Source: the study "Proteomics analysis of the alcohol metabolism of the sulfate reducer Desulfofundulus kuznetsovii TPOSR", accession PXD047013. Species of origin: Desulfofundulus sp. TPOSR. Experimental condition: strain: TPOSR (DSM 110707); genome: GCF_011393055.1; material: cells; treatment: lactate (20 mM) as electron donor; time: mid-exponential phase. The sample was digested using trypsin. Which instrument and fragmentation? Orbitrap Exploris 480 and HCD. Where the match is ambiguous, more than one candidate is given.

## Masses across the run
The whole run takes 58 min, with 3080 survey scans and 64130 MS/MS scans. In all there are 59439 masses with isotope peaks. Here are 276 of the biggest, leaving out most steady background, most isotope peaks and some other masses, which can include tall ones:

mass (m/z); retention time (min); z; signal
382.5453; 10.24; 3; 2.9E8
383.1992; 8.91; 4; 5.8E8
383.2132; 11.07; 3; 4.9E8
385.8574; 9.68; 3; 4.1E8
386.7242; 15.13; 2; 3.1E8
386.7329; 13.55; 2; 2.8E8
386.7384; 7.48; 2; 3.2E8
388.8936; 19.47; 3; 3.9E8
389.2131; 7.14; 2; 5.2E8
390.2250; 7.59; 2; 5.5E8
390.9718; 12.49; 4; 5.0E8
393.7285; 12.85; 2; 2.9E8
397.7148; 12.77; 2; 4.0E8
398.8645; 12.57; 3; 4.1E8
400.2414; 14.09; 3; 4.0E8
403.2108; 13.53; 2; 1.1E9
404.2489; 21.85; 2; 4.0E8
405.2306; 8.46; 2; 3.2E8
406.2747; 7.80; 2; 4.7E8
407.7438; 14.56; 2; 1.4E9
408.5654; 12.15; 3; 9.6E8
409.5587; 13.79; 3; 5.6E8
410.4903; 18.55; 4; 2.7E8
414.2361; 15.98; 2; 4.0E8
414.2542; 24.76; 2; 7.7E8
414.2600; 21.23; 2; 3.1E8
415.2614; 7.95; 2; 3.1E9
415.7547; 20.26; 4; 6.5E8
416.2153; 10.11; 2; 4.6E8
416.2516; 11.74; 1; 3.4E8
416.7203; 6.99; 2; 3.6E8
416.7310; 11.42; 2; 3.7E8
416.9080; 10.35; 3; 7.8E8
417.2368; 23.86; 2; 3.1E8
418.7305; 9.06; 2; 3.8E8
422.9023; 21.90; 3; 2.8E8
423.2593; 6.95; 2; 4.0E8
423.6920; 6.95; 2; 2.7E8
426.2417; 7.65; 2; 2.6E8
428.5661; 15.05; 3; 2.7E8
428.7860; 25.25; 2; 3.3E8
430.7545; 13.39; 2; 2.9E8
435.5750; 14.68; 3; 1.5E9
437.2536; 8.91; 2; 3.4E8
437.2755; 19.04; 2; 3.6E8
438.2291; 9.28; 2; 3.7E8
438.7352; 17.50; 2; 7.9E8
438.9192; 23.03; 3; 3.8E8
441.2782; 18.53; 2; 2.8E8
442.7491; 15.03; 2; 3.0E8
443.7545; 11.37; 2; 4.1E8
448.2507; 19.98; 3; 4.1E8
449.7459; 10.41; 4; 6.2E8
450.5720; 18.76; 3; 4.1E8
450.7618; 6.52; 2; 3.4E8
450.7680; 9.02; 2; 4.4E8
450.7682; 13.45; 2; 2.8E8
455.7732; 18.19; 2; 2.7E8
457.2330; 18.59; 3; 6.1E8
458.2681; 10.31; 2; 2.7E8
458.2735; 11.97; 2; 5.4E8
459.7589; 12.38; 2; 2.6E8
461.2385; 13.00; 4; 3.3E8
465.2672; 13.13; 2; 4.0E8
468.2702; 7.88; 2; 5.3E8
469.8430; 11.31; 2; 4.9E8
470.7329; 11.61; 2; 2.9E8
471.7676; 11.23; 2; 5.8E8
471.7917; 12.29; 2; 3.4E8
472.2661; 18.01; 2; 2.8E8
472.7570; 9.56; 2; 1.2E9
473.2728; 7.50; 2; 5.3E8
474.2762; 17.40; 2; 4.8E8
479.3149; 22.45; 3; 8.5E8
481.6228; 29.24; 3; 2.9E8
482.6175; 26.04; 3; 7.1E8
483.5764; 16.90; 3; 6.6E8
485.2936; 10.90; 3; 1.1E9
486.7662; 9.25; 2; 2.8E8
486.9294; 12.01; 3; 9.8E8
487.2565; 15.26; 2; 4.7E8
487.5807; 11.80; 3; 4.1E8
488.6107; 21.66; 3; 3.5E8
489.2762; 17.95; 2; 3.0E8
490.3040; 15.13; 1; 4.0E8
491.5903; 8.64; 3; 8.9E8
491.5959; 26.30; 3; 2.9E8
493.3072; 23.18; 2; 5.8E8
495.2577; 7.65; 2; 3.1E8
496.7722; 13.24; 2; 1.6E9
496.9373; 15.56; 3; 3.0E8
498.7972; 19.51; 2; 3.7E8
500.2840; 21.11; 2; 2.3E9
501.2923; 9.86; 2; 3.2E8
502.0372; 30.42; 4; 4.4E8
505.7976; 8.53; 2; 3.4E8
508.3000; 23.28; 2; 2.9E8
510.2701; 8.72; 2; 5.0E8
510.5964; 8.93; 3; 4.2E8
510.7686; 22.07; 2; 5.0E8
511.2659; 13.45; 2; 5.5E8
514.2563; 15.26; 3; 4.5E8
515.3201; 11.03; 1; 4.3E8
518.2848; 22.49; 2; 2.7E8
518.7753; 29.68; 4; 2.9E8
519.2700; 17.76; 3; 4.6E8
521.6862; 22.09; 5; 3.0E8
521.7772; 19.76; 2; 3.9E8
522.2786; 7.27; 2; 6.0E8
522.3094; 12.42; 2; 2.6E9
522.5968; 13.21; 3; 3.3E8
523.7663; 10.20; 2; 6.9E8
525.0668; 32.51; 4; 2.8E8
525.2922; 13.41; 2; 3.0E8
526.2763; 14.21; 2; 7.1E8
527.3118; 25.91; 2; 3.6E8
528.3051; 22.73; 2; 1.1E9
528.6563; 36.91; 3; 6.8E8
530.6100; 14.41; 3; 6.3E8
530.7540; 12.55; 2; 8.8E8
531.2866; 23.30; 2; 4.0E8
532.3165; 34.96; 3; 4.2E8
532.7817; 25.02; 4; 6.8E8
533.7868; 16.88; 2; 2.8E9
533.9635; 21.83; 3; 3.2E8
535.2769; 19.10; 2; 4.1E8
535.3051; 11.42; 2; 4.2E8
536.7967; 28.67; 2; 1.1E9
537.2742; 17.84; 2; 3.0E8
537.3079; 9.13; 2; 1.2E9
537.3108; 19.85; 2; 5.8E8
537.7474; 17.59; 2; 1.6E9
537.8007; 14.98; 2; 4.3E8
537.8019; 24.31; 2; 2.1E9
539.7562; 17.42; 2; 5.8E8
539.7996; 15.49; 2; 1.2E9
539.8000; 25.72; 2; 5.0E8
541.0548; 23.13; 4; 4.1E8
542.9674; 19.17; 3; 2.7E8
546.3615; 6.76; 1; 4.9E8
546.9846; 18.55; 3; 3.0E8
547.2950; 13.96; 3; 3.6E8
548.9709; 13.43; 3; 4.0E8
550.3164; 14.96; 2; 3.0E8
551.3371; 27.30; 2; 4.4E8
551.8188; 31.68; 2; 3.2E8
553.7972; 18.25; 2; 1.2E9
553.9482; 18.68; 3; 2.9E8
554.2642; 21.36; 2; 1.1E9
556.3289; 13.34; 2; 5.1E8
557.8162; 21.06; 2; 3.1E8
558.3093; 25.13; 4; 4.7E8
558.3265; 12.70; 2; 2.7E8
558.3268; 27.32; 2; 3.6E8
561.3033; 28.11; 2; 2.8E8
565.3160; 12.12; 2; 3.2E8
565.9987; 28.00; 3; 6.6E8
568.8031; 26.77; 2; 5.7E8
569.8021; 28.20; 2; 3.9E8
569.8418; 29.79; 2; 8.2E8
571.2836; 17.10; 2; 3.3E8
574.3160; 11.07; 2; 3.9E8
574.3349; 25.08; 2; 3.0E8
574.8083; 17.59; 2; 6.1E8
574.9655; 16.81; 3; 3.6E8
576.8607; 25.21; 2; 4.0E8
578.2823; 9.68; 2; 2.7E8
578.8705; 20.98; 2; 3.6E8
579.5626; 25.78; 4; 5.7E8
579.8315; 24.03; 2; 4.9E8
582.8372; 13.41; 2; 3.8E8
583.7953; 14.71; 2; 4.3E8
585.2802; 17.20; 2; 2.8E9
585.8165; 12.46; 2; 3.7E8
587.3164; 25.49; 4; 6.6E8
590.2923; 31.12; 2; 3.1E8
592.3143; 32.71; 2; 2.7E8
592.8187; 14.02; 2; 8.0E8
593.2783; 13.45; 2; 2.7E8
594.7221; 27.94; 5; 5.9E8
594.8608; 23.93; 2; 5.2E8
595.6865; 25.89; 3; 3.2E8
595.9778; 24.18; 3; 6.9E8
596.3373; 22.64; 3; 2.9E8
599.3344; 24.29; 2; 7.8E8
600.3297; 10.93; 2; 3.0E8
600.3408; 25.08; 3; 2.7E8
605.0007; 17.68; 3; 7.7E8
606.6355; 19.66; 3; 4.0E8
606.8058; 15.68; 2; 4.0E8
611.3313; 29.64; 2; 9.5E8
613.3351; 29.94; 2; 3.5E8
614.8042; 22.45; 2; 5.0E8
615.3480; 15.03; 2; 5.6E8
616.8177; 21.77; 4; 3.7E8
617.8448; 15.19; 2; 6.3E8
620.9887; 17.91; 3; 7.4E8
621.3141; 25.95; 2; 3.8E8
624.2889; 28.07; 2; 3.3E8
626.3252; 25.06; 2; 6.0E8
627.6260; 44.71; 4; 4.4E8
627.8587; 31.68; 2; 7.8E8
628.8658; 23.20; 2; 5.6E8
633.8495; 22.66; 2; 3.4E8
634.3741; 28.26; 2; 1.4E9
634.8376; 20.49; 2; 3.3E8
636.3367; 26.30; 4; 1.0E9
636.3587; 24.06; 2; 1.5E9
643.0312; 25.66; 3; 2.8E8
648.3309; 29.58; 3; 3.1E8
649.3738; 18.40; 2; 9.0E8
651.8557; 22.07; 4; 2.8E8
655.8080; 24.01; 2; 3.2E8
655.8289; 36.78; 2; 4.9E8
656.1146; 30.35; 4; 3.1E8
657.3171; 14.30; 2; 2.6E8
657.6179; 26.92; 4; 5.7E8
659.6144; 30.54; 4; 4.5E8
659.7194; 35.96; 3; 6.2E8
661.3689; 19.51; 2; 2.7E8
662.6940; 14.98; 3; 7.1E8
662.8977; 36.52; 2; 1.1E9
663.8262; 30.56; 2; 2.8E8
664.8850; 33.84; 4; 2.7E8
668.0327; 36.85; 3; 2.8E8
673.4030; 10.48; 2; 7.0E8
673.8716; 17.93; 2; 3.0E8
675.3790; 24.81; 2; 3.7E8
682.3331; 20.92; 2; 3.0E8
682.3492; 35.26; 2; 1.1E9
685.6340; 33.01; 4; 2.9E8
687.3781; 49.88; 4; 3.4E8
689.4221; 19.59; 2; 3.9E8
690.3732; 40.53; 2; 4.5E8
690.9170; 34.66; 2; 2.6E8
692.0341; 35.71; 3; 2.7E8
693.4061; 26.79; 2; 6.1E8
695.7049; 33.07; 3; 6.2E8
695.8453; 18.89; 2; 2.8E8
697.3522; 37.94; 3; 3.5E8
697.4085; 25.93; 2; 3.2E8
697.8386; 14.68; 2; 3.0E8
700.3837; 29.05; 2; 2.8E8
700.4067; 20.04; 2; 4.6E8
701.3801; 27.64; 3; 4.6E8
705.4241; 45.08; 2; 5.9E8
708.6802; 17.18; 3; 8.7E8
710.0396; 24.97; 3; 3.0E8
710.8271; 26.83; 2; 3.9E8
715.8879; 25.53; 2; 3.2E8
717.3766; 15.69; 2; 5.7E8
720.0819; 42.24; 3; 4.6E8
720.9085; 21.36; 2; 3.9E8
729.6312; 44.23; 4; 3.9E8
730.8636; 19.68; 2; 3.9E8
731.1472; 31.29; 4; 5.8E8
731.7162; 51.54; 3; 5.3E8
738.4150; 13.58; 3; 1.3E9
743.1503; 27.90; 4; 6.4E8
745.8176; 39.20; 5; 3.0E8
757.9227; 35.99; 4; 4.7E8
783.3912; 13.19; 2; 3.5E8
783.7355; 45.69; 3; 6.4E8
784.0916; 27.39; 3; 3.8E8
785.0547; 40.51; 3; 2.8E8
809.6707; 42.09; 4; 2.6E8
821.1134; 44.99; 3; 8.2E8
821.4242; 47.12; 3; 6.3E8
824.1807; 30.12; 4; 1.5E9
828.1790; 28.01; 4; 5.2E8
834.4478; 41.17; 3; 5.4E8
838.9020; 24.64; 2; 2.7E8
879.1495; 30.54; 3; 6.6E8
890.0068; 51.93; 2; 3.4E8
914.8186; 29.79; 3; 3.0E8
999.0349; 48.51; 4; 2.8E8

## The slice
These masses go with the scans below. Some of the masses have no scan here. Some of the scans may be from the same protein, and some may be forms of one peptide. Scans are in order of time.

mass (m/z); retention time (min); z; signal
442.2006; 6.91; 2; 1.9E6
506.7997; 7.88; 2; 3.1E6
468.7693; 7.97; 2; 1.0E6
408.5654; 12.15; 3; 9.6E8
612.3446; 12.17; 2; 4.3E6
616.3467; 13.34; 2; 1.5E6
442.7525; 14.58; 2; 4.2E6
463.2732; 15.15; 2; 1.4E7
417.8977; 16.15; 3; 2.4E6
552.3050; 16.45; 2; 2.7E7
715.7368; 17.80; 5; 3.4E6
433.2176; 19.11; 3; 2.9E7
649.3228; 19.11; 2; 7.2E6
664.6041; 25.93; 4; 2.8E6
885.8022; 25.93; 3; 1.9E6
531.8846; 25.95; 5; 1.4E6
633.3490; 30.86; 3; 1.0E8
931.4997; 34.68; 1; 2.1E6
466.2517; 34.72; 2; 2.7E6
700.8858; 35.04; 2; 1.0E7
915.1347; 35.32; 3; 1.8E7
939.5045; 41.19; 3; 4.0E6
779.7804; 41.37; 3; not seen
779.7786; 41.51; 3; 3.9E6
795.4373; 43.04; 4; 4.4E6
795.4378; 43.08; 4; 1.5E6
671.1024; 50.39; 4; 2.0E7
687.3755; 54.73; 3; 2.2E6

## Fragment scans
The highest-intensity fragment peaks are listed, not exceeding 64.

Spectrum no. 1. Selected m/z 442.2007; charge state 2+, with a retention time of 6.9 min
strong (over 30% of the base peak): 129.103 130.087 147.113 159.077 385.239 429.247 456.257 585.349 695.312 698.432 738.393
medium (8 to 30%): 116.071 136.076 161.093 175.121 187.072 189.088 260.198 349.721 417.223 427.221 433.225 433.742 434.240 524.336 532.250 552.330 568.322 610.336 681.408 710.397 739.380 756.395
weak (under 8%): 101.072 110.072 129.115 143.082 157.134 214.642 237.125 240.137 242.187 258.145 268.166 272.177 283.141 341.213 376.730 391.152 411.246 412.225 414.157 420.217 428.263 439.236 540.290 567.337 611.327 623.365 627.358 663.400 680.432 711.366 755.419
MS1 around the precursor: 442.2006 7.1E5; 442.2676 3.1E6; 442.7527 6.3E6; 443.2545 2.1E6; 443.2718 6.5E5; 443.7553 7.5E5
Proposed sequence: STYDQNR (strong, 85%)
Source protein: Replicative DNA helicase loader DnaI (SAMN02745219_00958, A0A1M6DKZ2, Desulfofundulus thermosubterraneus)
Peak assignments:
ion	m/z
y_1	175.121
y_3	417.223
y_4	532.250
y_5	695.312
b_2	189.088
a_2	161.093
imm. Q	101.072
imm. R	129.115
imm. Y	136.076

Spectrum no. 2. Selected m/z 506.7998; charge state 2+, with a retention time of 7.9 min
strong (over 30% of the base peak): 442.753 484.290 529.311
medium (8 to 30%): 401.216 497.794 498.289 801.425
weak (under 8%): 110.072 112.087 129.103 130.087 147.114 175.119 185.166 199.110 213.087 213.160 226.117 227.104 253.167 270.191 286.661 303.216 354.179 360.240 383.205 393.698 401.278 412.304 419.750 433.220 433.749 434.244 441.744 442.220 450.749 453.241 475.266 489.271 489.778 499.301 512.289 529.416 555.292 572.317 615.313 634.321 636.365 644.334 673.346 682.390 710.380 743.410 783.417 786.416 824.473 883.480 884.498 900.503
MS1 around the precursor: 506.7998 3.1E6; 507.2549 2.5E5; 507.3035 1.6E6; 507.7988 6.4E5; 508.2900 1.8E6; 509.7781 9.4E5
Proposed sequence: LRVDPERK (very strong, 99%)
Source protein: Replicative DNA helicase loader DnaI (SAMN02745219_00958, A0A1M6DKZ2, Desulfofundulus thermosubterraneus)
Peak assignments:
ion	m/z
y_1	147.114
y_2	303.216
y_4	529.311
y_5	644.334
y_6	743.410
b_2	270.191
b_4	484.290
b_6	710.380
b_7^2	433.749
y_1-18	129.103
y_1-17	130.087
y_4-17	512.289
y_7-17^2	441.744
b_2-17	253.167
a_6	682.390
prec-18^2	497.794
prec-17^2	498.289
internal-PE-28	199.110
internal-DP	213.087
internal-PE	227.104
internal-PER	383.205
imm. R-17	112.087

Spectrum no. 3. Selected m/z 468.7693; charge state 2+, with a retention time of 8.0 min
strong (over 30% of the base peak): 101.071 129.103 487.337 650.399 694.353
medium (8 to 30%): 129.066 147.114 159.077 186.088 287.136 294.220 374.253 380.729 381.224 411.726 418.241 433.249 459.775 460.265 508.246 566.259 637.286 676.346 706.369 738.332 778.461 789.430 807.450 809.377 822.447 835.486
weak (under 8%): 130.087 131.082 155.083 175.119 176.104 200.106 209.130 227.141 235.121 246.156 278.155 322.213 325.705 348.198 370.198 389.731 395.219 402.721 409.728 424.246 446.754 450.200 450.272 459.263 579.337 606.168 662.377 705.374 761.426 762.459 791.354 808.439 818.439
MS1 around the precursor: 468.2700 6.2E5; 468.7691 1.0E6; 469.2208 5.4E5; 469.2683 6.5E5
Proposed sequence: TGQYIKRA (very strong, 99%)
Source protein: Elongation factor P (efp, A0A1M6GIG3, Desulfofundulus thermosubterraneus)
Peak assignments:
ion	m/z
y_2	246.156
y_3	374.253
y_4	487.337
y_5	650.399
y_5^2	325.705
y_6	778.461
y_6^2	389.731
y_7	835.486
y_7^2	418.241
b_2	159.077
b_3	287.136
b_4	450.200
b_7^2	424.246
y_6-17	761.426
y_6-17^2	381.224
y_7-17^2	409.728
a_2	131.082
imm. Q	101.071

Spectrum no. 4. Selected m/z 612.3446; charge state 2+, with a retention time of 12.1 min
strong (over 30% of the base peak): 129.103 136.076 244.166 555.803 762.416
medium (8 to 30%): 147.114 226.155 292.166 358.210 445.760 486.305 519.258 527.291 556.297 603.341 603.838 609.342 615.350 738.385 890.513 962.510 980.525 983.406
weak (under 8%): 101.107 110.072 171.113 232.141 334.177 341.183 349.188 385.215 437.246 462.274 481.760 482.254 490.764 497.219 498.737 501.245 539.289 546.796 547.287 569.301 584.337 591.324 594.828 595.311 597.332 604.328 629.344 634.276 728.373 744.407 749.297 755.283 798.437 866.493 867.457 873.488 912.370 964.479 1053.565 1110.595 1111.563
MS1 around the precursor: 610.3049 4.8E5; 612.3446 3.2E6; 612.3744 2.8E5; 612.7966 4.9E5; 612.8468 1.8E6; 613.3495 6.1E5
Proposed sequence: LGYKFEKNPK (very strong, 99%)
Source protein: a variant or close relative of Ketoisovalerate oxidoreductase (GFC01_08270, A0A6N7IQB5, Desulfofundulus thermobenzoicus)
Peak assignments:
ion	m/z
y_1	147.114
y_2	244.166
y_3	358.210
y_4	486.305
y_5	615.350
y_6	762.416
y_7	890.513
y_7^2	445.760
y_8	1053.565
y_8^2	527.291
y_9	1110.595
y_9^2	555.803
b_2	171.113
b_3	334.177
b_4	462.274
b_5	609.342
b_6	738.385
b_8	980.525
b_8^2	490.764
b_9^2	539.289
y_1-18	129.103
y_2-18	226.155
y_3-17	341.183
y_5-18	597.332
y_6-18	744.407
y_7-17	873.488
y_7-17^2	437.246
y_9-18^2	546.796
y_9-17^2	547.287
b_5-18	591.324
b_8-18	962.510
b_8-18^2	481.760
b_8-17^2	482.254
prec-18^2	603.341
prec-17^2	603.838
internal-YK	292.166
internal-GYK	349.188
internal-FEKN	519.258
imm. K	101.107
imm. Y	136.076

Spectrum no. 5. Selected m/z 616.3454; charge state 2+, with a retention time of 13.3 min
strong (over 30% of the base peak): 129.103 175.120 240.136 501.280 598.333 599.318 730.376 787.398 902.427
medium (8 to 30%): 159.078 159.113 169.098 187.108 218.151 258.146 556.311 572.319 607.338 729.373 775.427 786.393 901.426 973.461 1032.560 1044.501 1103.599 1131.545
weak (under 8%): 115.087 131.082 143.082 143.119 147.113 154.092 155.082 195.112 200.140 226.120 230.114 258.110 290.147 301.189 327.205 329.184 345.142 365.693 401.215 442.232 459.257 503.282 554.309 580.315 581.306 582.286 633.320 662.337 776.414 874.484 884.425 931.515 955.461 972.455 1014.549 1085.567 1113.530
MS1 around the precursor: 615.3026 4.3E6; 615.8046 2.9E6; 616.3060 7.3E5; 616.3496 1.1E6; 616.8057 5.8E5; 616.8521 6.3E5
Proposed sequence: KATGVISVEEAK (strong, 90%)
Source protein: a variant or close relative of Ketoisovalerate oxidoreductase (GFC01_08270, A0A6N7IQB5, Desulfofundulus thermobenzoicus)
Peak assignments:
ion	m/z
y_1	147.113
y_2	218.151
y_6	662.337
y_7	775.427
y_8	874.484
y_9	931.515
y_10	1032.560
y_11	1103.599
b_2	200.140
b_3	301.189
b_10	1014.549
y_1-18	129.103
y_3-18	329.184

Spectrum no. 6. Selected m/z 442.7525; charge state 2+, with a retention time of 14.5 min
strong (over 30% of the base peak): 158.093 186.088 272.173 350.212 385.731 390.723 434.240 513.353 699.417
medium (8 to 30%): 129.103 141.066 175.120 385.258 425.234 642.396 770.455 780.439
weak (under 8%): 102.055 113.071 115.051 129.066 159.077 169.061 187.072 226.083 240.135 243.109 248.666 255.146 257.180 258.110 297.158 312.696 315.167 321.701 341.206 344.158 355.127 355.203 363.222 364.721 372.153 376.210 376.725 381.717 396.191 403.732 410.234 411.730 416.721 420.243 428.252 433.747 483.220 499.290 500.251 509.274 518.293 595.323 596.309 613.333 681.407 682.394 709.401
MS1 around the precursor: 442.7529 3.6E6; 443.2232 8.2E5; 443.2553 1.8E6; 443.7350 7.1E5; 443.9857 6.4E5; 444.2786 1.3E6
Proposed sequence: NAGEKIPR (very strong, 99%)
Source protein: Elongation factor P (efp, A0A1M6GIG3, Desulfofundulus thermosubterraneus)
Peak assignments:
ion	m/z
y_1	175.120
y_2	272.173
y_3	385.258
y_4	513.353
y_4^2	257.180
y_5	642.396
y_5^2	321.701
y_6	699.417
y_6^2	350.212
y_7	770.455
y_7^2	385.731
b_2	186.088
b_3	243.109
b_4	372.153
b_5	500.251
b_6	613.333
y_2-17	255.146
y_4-17^2	248.666
y_5-18^2	312.696
y_6-18	681.407
y_6-17	682.394
y_6-18^2	341.206
y_7-18^2	376.725
b_2-17	169.061
b_3-17	226.083
b_4-17	355.127
b_5-17	483.220
b_6-18	595.323
b_6-17	596.309
a_2	158.093
a_4	344.158
prec-18^2	433.747
prec-17^2	434.240
internal-AG	129.066
internal-GE-28	159.077
internal-GE	187.072
internal-AGE	258.110
internal-GEK-18	297.158
internal-GEK	315.167
internal-GEKI	428.252
imm. E	102.055

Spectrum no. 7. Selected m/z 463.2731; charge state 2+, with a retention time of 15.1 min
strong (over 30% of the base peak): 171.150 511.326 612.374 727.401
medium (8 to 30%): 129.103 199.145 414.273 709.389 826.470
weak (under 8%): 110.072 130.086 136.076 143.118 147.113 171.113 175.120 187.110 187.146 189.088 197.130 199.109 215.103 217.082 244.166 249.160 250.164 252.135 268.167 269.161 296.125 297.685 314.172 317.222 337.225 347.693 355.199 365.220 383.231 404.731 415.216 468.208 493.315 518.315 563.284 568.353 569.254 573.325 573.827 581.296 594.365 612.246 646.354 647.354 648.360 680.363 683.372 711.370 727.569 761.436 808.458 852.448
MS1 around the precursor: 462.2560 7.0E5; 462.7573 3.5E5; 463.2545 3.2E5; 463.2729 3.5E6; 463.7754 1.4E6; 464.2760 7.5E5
Proposed sequence: VVDTPPGIK (very strong, 99%)
Source protein: Elongation factor P (efp, A0A1M6GIG3, Desulfofundulus thermosubterraneus)
Peak assignments:
ion	m/z
y_1	147.113
y_3	317.222
y_4	414.273
y_5	511.326
y_6	612.374
y_7	727.401
y_8	826.470
b_2	199.145
b_3	314.172
b_4	415.216
y_1-18	129.103
y_1-17	130.086
y_6-18	594.365
y_6-18^2	297.685
y_7-18	709.389
y_7-18^2	355.199
y_8-18	808.458
y_8-18^2	404.731
a_2	171.150
internal-GI-28	143.118
internal-GI	171.113
internal-VD-28	187.110
internal-DT-28	189.088
internal-TP	199.109
internal-VD	215.103
internal-DT	217.082
internal-PPG	252.135
internal-PGI	268.167
internal-PPGI	365.220

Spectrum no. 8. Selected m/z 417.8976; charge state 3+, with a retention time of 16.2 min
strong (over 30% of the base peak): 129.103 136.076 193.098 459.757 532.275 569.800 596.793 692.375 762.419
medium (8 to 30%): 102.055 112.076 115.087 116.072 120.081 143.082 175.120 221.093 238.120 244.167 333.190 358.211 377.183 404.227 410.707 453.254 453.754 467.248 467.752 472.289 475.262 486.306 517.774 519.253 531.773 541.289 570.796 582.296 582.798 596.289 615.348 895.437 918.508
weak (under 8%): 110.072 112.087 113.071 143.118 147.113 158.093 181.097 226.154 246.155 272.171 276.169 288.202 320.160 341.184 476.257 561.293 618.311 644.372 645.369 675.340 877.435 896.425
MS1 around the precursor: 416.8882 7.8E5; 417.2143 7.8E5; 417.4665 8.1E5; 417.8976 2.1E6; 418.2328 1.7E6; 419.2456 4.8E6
Relative to scan 4, the neutral mass is about 28.00 Da heavier. Shared peaks include scan 4's y_1, y_2, y_3, y_4, y_5 and y_6. Shifted by that mass, divided by the ion's charge: that scan's y_7 to 918.508, y_7^2 to 459.757, y_8^2 to 541.289, y_9^2 to 569.800.
Proposed sequence: LGYK[Formyl]FEKNPK (strong, 90%)
Source protein: a variant or close relative of Ketoisovalerate oxidoreductase (GFC01_08270, A0A6N7IQB5, Desulfofundulus thermobenzoicus)
Peak assignments:
ion	m/z
y_1	147.113
y_2	244.167
y_3	358.211
y_4	486.306
y_5	615.348
y_6	762.419
y_7	918.508
y_7^2	459.757
y_8^2	541.289
y_9^2	569.800
y_1-18	129.103
y_2-18	226.154
y_3-17	341.184
a_2	143.118
internal-GYK[Formyl]	377.183
imm. E	102.055
imm. F	120.081
imm. Y	136.076

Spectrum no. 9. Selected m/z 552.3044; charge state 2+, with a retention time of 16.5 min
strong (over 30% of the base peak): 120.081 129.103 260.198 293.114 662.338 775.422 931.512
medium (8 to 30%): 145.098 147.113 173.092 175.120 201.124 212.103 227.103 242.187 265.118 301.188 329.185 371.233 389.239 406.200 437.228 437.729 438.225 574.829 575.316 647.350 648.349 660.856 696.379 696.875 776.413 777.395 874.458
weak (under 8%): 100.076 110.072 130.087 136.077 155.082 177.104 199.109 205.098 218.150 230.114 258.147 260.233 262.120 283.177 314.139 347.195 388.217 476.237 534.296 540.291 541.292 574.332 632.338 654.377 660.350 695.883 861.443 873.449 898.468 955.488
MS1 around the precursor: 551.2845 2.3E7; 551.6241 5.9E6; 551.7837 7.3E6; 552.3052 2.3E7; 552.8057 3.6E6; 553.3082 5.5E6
Relative to scan 5, this peptide measures about 128.08 Da lighter. The peaks in common include that scan's y_1, y_2, y_6, y_7 and y_9.
Proposed sequence: ATGVISVEEAK (very strong, 99%)
Source protein: a variant or close relative of Ketoisovalerate oxidoreductase (GFC01_08270, A0A6N7IQB5, Desulfofundulus thermobenzoicus)
Peak assignments:
ion	m/z
y_1	147.113
y_2	218.150
y_3	347.195
y_4	476.237
y_6	662.338
y_7	775.422
y_7^2	388.217
y_9	931.512
b_2	173.092
b_3	230.114
b_4	329.185
y_1-18	129.103
y_1-17	130.087
y_2-17	201.124
b_2-18	155.082
b_3-18	212.103
a_2	145.098
a_4	301.188
internal-TGV	258.147
internal-TGVI	371.233

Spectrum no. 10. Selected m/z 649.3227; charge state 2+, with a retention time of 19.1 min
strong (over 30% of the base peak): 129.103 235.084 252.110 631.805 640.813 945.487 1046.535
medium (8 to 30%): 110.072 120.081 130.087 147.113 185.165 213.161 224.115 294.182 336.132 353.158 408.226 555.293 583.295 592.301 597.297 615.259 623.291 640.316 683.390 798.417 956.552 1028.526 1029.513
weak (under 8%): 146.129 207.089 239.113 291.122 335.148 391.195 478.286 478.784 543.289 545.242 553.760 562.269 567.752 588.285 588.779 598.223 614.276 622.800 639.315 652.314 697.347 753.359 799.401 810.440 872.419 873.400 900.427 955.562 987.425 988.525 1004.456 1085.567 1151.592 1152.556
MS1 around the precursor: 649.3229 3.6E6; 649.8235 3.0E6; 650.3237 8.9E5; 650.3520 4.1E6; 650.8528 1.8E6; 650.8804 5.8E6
Proposed sequence: NHTFN[Deamidated]KFNFK (very strong, 99%)
Source protein: Replicative DNA helicase loader DnaI (SAMN02745219_00958, A0A1M6DKZ2, Desulfofundulus thermosubterraneus)
Peak assignments:
ion	m/z
y_1	147.113
y_2	294.182
y_3	408.226
y_4	555.293
y_5	683.390
y_6	798.417
y_7	945.487
y_8	1046.535
y_9^2	592.301
b_2	252.110
b_3	353.158
b_5	615.259
b_8	1004.456
y_1-18	129.103
y_1-17	130.087
y_3-17	391.195
y_8-18	1028.526
y_8-17	1029.513
y_9-18^2	583.295
b_2-17	235.084
b_3-18	335.148
b_3-17	336.132
b_5-17	598.223
b_7-17	873.400
b_9-17^2	567.752
a_2	224.115
prec-18^2	640.316
prec-17^2	640.813
internal-HT	239.113
imm. H	110.072
imm. F	120.081

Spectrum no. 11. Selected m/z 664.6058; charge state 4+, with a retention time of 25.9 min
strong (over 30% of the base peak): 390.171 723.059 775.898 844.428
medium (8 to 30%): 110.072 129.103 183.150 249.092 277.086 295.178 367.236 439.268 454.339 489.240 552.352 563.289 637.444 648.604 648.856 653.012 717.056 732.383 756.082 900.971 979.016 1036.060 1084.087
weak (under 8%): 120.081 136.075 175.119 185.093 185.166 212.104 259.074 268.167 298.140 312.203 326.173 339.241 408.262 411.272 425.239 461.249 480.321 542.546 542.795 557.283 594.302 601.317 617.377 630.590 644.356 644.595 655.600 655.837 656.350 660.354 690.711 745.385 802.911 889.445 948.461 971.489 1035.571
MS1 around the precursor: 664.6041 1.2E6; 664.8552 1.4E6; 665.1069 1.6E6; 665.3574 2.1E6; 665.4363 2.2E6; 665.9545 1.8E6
Proposed sequence: MELIPIGVIHSPYRVPGEAPHQGR at M+2 (strong, 90%)
Source protein: tRNA-Thr(GGU) m(6)t(6)A37 methyltransferase TsaA (SAMN02745219_00749, A0A1M6CT81, Desulfofundulus thermosubterraneus)
Peak assignments:
ion	m/z
y_1	175.119
y_9	948.461
y_13^2	732.383
y_14^2	775.898
y_15^2	844.428
y_15^3	563.289
y_16^2	900.971
y_18^2	979.016
y_18^3	653.012
y_19^2	1035.571
y_19^3	690.711
y_20^2	1084.087
y_20^3	723.059
b_12^2	644.356
internal-SP	185.093
internal-PIG	268.167
internal-EAP	298.140
internal-PIGV	367.236
internal-PIGVI	480.321
internal-PIGVIH	617.377
imm. H	110.072
imm. Y	136.075

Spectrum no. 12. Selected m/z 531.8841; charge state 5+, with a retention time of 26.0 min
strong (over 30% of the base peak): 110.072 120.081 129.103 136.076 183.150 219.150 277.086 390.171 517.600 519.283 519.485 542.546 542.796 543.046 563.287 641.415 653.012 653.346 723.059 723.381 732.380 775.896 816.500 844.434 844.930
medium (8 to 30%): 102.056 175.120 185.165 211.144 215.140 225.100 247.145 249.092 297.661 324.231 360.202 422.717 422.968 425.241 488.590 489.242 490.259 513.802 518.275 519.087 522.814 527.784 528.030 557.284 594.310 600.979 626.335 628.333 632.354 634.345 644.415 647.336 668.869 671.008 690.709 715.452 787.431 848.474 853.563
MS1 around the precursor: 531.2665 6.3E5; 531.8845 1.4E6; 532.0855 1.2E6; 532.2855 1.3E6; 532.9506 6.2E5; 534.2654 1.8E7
Proposed sequence: MELIPIGVIHSPYRVPGEAPHQGR at M+2 (moderate, 70%)
Source protein: tRNA-Thr(GGU) m(6)t(6)A37 methyltransferase TsaA (SAMN02745219_00749, A0A1M6CT81, Desulfofundulus thermosubterraneus), if the peptide is right
Peak assignments:
ion	m/z
y_1	175.120
y_3	360.202
y_5	594.310
y_5^2	297.661
y_13^2	732.380
y_13^3	488.590
y_14^2	775.896
y_14^3	517.600
y_15^2	844.434
y_15^3	563.287
y_16^3	600.979
y_18^3	653.012
y_19^3	690.709
y_20^3	723.059
y_13-18^2	723.381
internal-LIP	324.231
imm. E	102.056
imm. H	110.072
imm. Y	136.076
y_18^3 isotope	653.346
y_15^2 isotope	844.930

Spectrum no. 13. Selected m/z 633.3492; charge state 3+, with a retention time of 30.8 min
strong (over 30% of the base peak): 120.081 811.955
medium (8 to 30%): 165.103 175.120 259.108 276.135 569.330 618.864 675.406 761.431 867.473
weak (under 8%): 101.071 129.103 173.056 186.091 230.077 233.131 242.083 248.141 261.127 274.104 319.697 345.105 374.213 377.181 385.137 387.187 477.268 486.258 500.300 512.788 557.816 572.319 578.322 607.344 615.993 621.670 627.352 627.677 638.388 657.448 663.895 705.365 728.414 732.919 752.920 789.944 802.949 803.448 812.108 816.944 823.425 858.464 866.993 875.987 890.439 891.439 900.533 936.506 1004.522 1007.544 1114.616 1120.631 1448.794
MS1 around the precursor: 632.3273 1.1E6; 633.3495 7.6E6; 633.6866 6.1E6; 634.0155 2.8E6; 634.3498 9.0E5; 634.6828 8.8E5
Proposed sequence: FQTGDIVIALSDRAVHR (very strong, 99%)
Source protein: a variant or close relative of Ketoisovalerate oxidoreductase (GFC01_08270, A0A6N7IQB5, Desulfofundulus thermobenzoicus)
Peak assignments:
ion	m/z
y_1	175.120
y_5	638.388
y_5^2	319.697
y_8^2	477.268
y_9^2	512.788
y_10^2	569.330
y_11^2	618.864
y_12^2	675.406
y_13^2	732.919
y_14^2	761.431
y_15^2	811.955
y_16^2	875.987
b_2	276.135
b_3	377.181
y_4-17^2	233.131
y_7-17	823.425
y_8-17	936.506
y_9-17	1007.544
y_10-17	1120.631
y_14-17^2	752.920
y_15-18^2	802.949
y_15-17^2	803.448
y_16-17^2	867.473
b_2-17	259.108
a_2	248.141
prec-17^3	627.677
internal-TGD	274.104
internal-TGDI	387.187
imm. Q	101.071
imm. F	120.081
Another precursor seems to contribute: DGGDVELVDVGADGVVKVR [z=3] - b_2 173.056, b_3 230.077, b_4 345.105, y_6 657.448, y_9 900.533

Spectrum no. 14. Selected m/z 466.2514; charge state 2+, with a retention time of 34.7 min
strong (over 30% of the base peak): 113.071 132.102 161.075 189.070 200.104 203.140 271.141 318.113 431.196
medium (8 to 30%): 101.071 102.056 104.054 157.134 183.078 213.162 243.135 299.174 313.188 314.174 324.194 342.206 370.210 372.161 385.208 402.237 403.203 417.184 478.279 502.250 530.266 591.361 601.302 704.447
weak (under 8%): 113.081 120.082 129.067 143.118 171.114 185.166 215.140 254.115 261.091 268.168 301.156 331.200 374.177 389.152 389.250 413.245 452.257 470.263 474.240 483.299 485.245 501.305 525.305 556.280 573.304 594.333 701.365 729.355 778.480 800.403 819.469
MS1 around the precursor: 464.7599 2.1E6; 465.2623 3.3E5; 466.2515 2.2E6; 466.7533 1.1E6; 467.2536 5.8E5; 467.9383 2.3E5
Proposed sequence: GMELVAQAI (very strong, 99%)
Source protein: a variant or close relative of Ketoisovalerate oxidoreductase (GFC01_08270, A0A6N7IQB5, Desulfofundulus thermobenzoicus)
Peak assignments:
ion	m/z
y_1	132.102
y_2	203.140
y_3	331.200
y_4	402.237
y_5	501.305
b_2	189.070
b_3	318.113
b_4	431.196
b_5	530.266
b_6	601.302
b_7	729.355
b_8	800.403
y_3-18	313.188
y_3-17	314.174
y_4-17	385.208
a_2	161.075
a_4	403.203
a_7	701.365
internal-VA-28	143.118
internal-VA	171.114
internal-LV-28	185.166
internal-AQ	200.104
internal-LV	213.162
internal-EL-28	215.140
internal-EL	243.135
internal-ME	261.091
internal-AQA	271.141
internal-VAQ	299.174
internal-ELV-18	324.194
internal-ELV	342.206
internal-VAQA	370.210
internal-MEL	374.177
imm. Q	101.071
imm. E	102.056
imm. M	104.054

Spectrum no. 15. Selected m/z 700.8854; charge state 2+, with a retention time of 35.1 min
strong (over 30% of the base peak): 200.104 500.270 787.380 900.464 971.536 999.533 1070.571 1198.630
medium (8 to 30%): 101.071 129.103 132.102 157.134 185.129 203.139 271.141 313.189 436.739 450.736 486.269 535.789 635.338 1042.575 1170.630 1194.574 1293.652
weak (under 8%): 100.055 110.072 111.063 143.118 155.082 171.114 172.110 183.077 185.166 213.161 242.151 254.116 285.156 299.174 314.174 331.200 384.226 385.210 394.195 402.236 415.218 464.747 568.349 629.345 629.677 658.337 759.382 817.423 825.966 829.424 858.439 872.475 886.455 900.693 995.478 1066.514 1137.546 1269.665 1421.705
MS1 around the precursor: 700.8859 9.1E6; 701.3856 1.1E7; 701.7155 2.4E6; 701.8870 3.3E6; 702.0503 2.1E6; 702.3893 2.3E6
Against scan 14, this peptide measures about 469.27 Da heavier. The peaks in common include that scan's y_1, y_2, y_3 and y_4. Moved by the same mass: scan 14's b_2 to 658.337 (b_6 here), b_3 to 787.380 (b_7 here), b_4 to 900.464 (b_8 here), b_5 to 999.533 (b_9 here), b_6 to 1070.571 (b_10 here).
Proposed sequence: ALERGMELVAQAI (very strong, 99%)
Source protein: a variant or close relative of Ketoisovalerate oxidoreductase (GFC01_08270, A0A6N7IQB5, Desulfofundulus thermobenzoicus)
Peak assignments:
ion	m/z
y_1	132.102
y_2	203.139
y_3	331.200
y_4	402.236
b_2	185.129
b_3	314.174
b_6	658.337
b_7	787.380
b_7^2	394.195
b_8	900.464
b_8^2	450.736
b_9	999.533
b_9^2	500.270
b_10	1070.571
b_10^2	535.789
b_11	1198.630
b_12	1269.665
b_12^2	635.338
y_3-18	313.189
y_4-18	384.226
y_4-17	385.210
a_2	157.134
a_7	759.382
a_8	872.475
a_9	971.536
a_10	1042.575
a_11	1170.630
internal-VA-28	143.118
internal-VA	171.114
internal-AQ-28	172.110
internal-LV-28	185.166
internal-AQ	200.104
internal-LV	213.161
internal-AQA	271.141
imm. Q	101.071
Another precursor seems to contribute: LAGGVAVIQVGAATETEMKEK [z=3] - b_3 242.151, b_4 299.174, b_7 568.349, y_8 995.478, y_9 1066.514, y_10 1137.546, y_11 1194.574, y_13 1421.705

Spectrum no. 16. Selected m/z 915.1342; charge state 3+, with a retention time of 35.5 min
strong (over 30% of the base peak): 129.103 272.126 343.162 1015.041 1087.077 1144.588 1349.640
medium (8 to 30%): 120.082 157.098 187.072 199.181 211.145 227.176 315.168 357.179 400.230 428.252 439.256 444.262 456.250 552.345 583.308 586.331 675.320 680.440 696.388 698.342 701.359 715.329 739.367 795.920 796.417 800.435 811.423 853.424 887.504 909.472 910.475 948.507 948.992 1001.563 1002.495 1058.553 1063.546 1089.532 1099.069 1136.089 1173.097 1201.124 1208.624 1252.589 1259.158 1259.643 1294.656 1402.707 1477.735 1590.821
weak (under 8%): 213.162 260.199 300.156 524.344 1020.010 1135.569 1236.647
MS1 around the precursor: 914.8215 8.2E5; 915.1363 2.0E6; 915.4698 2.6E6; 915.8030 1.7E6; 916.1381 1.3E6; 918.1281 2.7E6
Proposed sequence: GVDALDGSPLIDIKPYSSDVDSVPGAR (very strong, 99%)
Source protein: tRNA-Thr(GGU) m(6)t(6)A37 methyltransferase TsaA (SAMN02745219_00749, A0A1M6CT81, Desulfofundulus thermosubterraneus)
Peak assignments:
ion	m/z
y_4	400.230
y_6	586.331
y_7	701.359
y_8	800.435
y_10	1002.495
y_11	1089.532
y_12	1252.589
y_13	1349.640
y_13^2	675.320
y_14	1477.735
y_14^2	739.367
y_15	1590.821
y_15^2	795.920
y_16^2	853.424
y_19^2	1015.041
y_20^2	1058.553
y_21^2	1087.077
y_22^2	1144.588
y_23^2	1201.124
y_24^2	1236.647
b_2	157.098
b_3	272.126
b_4	343.162
b_5	456.250
b_8	715.329
y_22-17^2	1136.089
b_12-18	1135.569
a_2	129.103
a_4	315.168
a_5	428.252
prec-17^3	909.472
internal-DA	187.072
internal-LI-28	199.181
internal-PL	211.145
internal-LI	227.176
internal-DAL	300.156
internal-ALDG	357.179
internal-PLID	439.256
internal-PLIDI	552.345
internal-PLIDIK	680.440
y_15^2 isotope	796.417

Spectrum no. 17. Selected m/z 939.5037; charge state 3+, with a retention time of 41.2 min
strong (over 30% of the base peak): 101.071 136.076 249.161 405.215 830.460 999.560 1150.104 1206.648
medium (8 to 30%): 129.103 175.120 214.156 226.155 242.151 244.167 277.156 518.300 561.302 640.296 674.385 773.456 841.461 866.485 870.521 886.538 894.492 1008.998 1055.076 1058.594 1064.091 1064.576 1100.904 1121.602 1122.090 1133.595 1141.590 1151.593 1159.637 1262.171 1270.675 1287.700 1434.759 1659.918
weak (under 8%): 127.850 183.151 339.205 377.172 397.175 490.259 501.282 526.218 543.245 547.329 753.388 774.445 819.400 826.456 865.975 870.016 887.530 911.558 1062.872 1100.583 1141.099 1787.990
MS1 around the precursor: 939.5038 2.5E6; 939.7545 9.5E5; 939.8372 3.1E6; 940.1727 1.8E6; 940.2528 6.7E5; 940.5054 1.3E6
Proposed sequence: YLQIGDEPIGAPKFQTGDIVIALSDR (very strong, 99%)
Source protein: a variant or close relative of Ketoisovalerate oxidoreductase (GFC01_08270, A0A6N7IQB5, Desulfofundulus thermobenzoicus)
Peak assignments:
ion	m/z
y_1	175.120
y_4	490.259
y_5	561.302
y_6	674.385
y_7	773.456
y_8	886.538
y_9^2	501.282
y_10	1058.594
y_11	1159.637
y_12	1287.700
y_13	1434.759
y_15	1659.918
y_15^2	830.460
y_16^2	865.975
y_17	1787.990
y_17^2	894.492
y_19^2	999.560
y_20^2	1064.091
y_21^2	1121.602
y_22^2	1150.104
y_23^2	1206.648
y_24^2	1270.675
b_2	277.156
b_3	405.215
b_4	518.300
b_7	819.400
y_20-18^2	1055.076
y_22-18^2	1141.099
y_22-17^2	1141.590
y_24-17^2	1262.171
a_2	249.161
internal-LQ-28	214.156
internal-PK	226.155
internal-LQ	242.151
internal-PIGA	339.205
imm. Q	101.071
imm. Y	136.076
y_16^2 isotope	866.485

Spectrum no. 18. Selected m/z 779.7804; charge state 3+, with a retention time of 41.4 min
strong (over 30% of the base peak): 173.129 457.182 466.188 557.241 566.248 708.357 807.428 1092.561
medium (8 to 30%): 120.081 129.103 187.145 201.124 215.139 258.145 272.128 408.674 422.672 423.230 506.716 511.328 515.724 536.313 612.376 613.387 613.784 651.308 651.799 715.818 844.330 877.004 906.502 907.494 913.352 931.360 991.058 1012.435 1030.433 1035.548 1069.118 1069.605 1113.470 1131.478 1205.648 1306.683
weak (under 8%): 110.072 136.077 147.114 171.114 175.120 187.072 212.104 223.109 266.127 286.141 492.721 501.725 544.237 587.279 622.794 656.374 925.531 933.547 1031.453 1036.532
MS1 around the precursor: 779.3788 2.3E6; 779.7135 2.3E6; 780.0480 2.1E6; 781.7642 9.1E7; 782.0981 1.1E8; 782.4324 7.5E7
Against scan 7, the neutral mass is about 1411.79 Da heavier. The peaks in common include that scan's y_1, y_5 and y_6.
Proposed sequence: SIGVDLPNFVELKVVDTPPGIK (strong, 90%)
Source protein: Elongation factor P (efp, A0A1M6GIG3, Desulfofundulus thermosubterraneus)
Peak assignments:
ion	m/z
y_1	147.114
y_5	511.328
y_6	612.376
y_9	925.531
y_16^2	877.004
y_17^2	933.547
y_18^2	991.058
y_20^2	1069.118
b_2	201.124
b_3	258.145
y_1-18	129.103
a_2	173.129
imm. F	120.081

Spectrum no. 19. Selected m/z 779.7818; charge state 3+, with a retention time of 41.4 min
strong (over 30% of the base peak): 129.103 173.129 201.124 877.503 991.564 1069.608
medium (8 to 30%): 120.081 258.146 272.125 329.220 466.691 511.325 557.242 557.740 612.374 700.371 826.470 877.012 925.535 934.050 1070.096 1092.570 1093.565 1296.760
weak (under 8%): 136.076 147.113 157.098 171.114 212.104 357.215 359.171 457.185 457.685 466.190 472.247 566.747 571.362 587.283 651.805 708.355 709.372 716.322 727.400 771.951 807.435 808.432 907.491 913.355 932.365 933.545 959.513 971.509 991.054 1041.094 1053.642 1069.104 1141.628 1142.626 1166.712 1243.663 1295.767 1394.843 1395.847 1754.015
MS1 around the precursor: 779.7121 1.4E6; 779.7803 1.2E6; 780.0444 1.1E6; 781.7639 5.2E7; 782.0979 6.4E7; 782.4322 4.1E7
The same precursor as scan 18 and at about the same time. Shared peaks include scan 18's y_1, y_5, y_6, y_9, y_16^2, y_17^2, y_18^2 and y_20^2.
Proposed sequence: SIGVDLPNFVELKVVDTPPGIK (strong, 90%)
Source protein: Elongation factor P (efp, A0A1M6GIG3, Desulfofundulus thermosubterraneus)
Peak assignments:
ion	m/z
y_1	147.113
y_5	511.325
y_6	612.374
y_7	727.400
y_8	826.470
y_9	925.535
y_10	1053.642
y_11	1166.712
y_12	1295.767
y_13	1394.843
y_16^2	877.012
y_17^2	933.545
y_18^2	991.054
y_20^2	1069.104
b_2	201.124
b_3	258.146
b_4	357.215
b_5	472.247
y_1-18	129.103
a_2	173.129
a_4	329.220
internal-GVD	272.125
internal-PNF	359.171
internal-PNFVE	587.283
internal-PNFVEL	700.371
imm. F	120.081
y_12 isotope	1296.760
y_13 isotope	1395.847

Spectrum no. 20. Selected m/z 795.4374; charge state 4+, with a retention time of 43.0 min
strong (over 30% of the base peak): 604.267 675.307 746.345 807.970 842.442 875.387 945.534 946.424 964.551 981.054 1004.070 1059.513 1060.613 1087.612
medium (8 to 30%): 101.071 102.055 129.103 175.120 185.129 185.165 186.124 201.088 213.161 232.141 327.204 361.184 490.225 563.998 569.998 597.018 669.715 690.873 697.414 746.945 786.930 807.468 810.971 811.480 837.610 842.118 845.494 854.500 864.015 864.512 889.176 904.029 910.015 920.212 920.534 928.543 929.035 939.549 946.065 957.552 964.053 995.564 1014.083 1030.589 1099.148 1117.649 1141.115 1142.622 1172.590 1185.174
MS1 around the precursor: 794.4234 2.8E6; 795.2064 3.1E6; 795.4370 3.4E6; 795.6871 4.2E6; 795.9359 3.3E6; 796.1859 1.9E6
Proposed sequence: AKAVKILLAGEGGQGVQSVAEIIAEAANEEGR (very strong, 99%)
Source protein: a variant or close relative of Ketoisovalerate oxidoreductase (GFC01_08270, A0A6N7IQB5, Desulfofundulus thermobenzoicus)
Peak assignments:
ion	m/z
y_1	175.120
y_2	232.141
y_3	361.184
y_4	490.225
y_5	604.267
y_6	675.307
y_7	746.345
y_8	875.387
y_9	946.424
y_10	1059.513
y_11	1172.590
b_15^2	697.414
b_16^2	746.945
b_17^2	810.971
b_18^2	854.500
b_18^3	569.998
b_19^2	904.029
b_20^2	939.549
b_21^2	1004.070
b_21^3	669.715
b_22^2	1060.613
b_18-18^2	845.494
b_21-17^2	995.564
internal-LA	185.129
internal-AE	201.088
imm. Q	101.071
imm. E	102.055

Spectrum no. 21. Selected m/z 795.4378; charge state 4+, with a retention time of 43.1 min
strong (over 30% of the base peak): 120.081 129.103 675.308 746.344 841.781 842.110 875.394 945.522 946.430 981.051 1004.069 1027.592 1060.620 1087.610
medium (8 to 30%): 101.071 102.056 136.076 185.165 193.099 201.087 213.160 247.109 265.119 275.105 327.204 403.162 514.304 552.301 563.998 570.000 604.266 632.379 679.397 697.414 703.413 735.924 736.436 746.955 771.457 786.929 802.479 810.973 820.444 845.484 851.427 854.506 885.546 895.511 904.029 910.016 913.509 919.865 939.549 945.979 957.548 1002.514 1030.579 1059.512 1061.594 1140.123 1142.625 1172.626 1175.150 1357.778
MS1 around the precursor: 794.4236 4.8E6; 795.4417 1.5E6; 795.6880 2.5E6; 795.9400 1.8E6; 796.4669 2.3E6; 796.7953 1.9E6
Same precursor as scan 20 and at about the same time. Recurring here: scan 20's b_21^2, b_22^2, y_5, y_6, y_7, y_8, y_9 and y_10.
Proposed sequence: AKAVKILLAGEGGQGVQSVAEIIAEAANEEGR (strong, 90%)
Source protein: a variant or close relative of Ketoisovalerate oxidoreductase (GFC01_08270, A0A6N7IQB5, Desulfofundulus thermobenzoicus)
Peak assignments:
ion	m/z
y_5	604.266
y_6	675.308
y_7	746.344
y_8	875.394
y_9	946.430
y_10	1059.512
b_15^2	697.414
b_16^2	746.955
b_17^2	810.973
b_18^2	854.506
b_18^3	570.000
b_19^2	904.029
b_20^2	939.549
b_21^2	1004.069
b_22^2	1060.620
b_17-17^2	802.479
b_18-18^2	845.484
b_19-17^2	895.511
imm. Q	101.071
imm. E	102.056

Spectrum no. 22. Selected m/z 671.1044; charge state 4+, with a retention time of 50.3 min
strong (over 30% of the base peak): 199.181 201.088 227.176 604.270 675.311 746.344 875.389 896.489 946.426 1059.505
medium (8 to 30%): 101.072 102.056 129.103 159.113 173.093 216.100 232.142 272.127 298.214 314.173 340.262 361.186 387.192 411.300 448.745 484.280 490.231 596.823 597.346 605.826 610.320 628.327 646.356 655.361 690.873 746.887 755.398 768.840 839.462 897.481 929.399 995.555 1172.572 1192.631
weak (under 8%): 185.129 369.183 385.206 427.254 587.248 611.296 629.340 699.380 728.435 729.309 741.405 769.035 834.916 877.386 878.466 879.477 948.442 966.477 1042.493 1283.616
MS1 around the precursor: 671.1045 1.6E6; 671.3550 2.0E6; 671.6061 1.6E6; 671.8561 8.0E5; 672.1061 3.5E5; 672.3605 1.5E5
Proposed sequence: ILLAGEGGQGVQSVAEILAEAANEEGR (weak, 50%); else ILLAGEGGQGVQSVAEIIAEAANEEGR (weak, 50%)
Source protein: Ketoisovalerate oxidoreductase (GFC01_08270, A0A6N7IQB5, Desulfofundulus thermobenzoicus)
Peak assignments (top candidate):
ion	m/z
y_2	232.142
y_3	361.186
y_4	490.231
y_5	604.270
y_6	675.311
y_7	746.344
y_8	875.389
y_9	946.426
y_10	1059.505
b_2	227.176
b_3	340.262
b_4	411.300
b_9	839.462
b_10	896.489
b_11	995.555
y_5-17	587.248
y_7-17	729.309
y_9-17	929.399
y_10-17	1042.493
y_12-18	1283.616
y_16-18^2	834.916
b_10-18	878.466
b_13-18	1192.631
a_2	199.181
internal-AE-28	173.093
internal-LA	185.129
internal-AE	201.088
internal-QS	216.100
internal-AEA	272.127
internal-LLA	298.214
internal-AEI	314.173
internal-SVAE	387.192
internal-AEIL	427.254
imm. Q	101.072
imm. E	102.056
b_10-18 isotope	879.477

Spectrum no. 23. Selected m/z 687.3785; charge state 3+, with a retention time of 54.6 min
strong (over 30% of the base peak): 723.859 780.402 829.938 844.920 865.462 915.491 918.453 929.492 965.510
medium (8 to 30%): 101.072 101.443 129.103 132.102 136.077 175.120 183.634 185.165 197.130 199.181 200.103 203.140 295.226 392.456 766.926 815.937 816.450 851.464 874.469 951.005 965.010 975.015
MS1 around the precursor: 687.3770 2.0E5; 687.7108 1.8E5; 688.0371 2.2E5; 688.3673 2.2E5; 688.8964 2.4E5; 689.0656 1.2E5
Compared with scan 15, this peptide measures about 659.36 Da heavier. The peaks in common include that scan's y_1 and y_2. Moved by the same mass, divided by the ion's charge: that scan's b_7^2 to 723.859 (b_12^2 here), b_8^2 to 780.402 (b_13^2 here), b_9^2 to 829.938 (b_14^2 here), b_10^2 to 865.462 (b_15^2 here), b_12^2 to 965.010 (b_17^2 here).
Proposed sequence: ELNFRALERGMELVAQAI (strong, 90%)
Source protein: a variant or close relative of Ketoisovalerate oxidoreductase (GFC01_08270, A0A6N7IQB5, Desulfofundulus thermobenzoicus)
Peak assignments:
ion	m/z
y_1	132.102
y_2	203.140
y_8	874.469
b_12^2	723.859
b_13^2	780.402
b_14^2	829.938
b_15^2	865.462
b_16^2	929.492
b_17^2	965.010
internal-AQ	200.103
imm. Q	101.072
b_17^2 isotope	965.510

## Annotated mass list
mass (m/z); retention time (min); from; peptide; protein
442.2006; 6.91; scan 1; STYDQNR; Replicative DNA helicase loader DnaI (A0A1M6DKZ2)
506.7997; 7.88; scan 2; LRVDPERK; Replicative DNA helicase loader DnaI (A0A1M6DKZ2)
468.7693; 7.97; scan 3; TGQYIKRA; efp
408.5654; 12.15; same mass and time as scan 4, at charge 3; LGYKFEKNPK; a variant or close relative of Ketoisovalerate oxidoreductase (A0A6N7IQB5)
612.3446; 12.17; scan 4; LGYKFEKNPK; a variant or close relative of Ketoisovalerate oxidoreductase (A0A6N7IQB5)
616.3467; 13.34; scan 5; KATGVISVEEAK; a variant or close relative of Ketoisovalerate oxidoreductase (A0A6N7IQB5)
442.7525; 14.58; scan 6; NAGEKIPR; efp
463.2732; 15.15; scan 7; VVDTPPGIK; efp
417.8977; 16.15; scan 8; LGYK[Formyl]FEKNPK; a variant or close relative of Ketoisovalerate oxidoreductase (A0A6N7IQB5)
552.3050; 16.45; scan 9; ATGVISVEEAK; a variant or close relative of Ketoisovalerate oxidoreductase (A0A6N7IQB5)
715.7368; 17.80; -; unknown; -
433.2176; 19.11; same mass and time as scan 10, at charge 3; NHTFN[Deamidated]KFNFK; Replicative DNA helicase loader DnaI (A0A1M6DKZ2)
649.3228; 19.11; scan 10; NHTFN[Deamidated]KFNFK; Replicative DNA helicase loader DnaI (A0A1M6DKZ2)
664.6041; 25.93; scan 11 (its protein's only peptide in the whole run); MELIPIGVIHSPYRVPGEAPHQGR at M+2; tRNA-Thr(GGU) m(6)t(6)A37 methyltransferase TsaA (A0A1M6CT81) (rests on one peptide)
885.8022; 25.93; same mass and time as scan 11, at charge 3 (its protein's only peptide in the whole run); MELIPIGVIHSPYRVPGEAPHQGR at M+2; tRNA-Thr(GGU) m(6)t(6)A37 methyltransferase TsaA (A0A1M6CT81) (rests on one peptide)
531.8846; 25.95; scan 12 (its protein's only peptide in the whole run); MELIPIGVIHSPYRVPGEAPHQGR at M+2 (uncertain); tRNA-Thr(GGU) m(6)t(6)A37 methyltransferase TsaA (A0A1M6CT81), if the peptide is right (rests on one peptide)
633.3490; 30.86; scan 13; FQTGDIVIALSDRAVHR; a variant or close relative of Ketoisovalerate oxidoreductase (A0A6N7IQB5)
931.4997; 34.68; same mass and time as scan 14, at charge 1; GMELVAQAI; a variant or close relative of Ketoisovalerate oxidoreductase (A0A6N7IQB5)
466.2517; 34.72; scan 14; GMELVAQAI; a variant or close relative of Ketoisovalerate oxidoreductase (A0A6N7IQB5)
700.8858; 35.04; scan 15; ALERGMELVAQAI; a variant or close relative of Ketoisovalerate oxidoreductase (A0A6N7IQB5)
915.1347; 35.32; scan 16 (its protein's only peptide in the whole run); GVDALDGSPLIDIKPYSSDVDSVPGAR; tRNA-Thr(GGU) m(6)t(6)A37 methyltransferase TsaA (A0A1M6CT81) (rests on one peptide)
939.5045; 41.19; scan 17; YLQIGDEPIGAPKFQTGDIVIALSDR; a variant or close relative of Ketoisovalerate oxidoreductase (A0A6N7IQB5)
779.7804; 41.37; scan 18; SIGVDLPNFVELKVVDTPPGIK; efp
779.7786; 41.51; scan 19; SIGVDLPNFVELKVVDTPPGIK; efp
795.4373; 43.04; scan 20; AKAVKILLAGEGGQGVQSVAEIIAEAANEEGR; a variant or close relative of Ketoisovalerate oxidoreductase (A0A6N7IQB5)
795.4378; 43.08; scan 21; AKAVKILLAGEGGQGVQSVAEIIAEAANEEGR; a variant or close relative of Ketoisovalerate oxidoreductase (A0A6N7IQB5)
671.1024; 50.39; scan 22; ILLAGEGGQGVQSVAEILAEAANEEGR (I or L uncertain); Ketoisovalerate oxidoreductase (A0A6N7IQB5)
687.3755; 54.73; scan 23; ELNFRALERGMELVAQAI; a variant or close relative of Ketoisovalerate oxidoreductase (A0A6N7IQB5)

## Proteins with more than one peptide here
- Scans 1, 2 and 10: 3 peptides of Replicative DNA helicase loader DnaI (SAMN02745219_00958, A0A1M6DKZ2, Desulfofundulus thermosubterraneus). These scans cover residues 45-54, 59-66 and 138-144 of its 247 residues.
- Scans 3, 6, 7, 18 and 19: 4 peptides of Elongation factor P (efp, A0A1M6GIG3, Desulfofundulus thermosubterraneus). These scans cover residues 55-62, 120-141 and 178-185 of its 185 residues.
- Scans 4, 5, 8, 9, 13, 14, 15, 17, 20, 21, 22 and 23: 10 peptides of Ketoisovalerate oxidoreductase (GFC01_08270, A0A6N7IQB5, Desulfofundulus thermobenzoicus) or of its close relatives.
- Scans 11 and 16: 2 peptides of tRNA-Thr(GGU) m(6)t(6)A37 methyltransferase TsaA (SAMN02745219_00749, A0A1M6CT81, Desulfofundulus thermosubterraneus). These scans cover residues 1-24 and 109-135 of its 141 residues. Scan 12 may belong here too.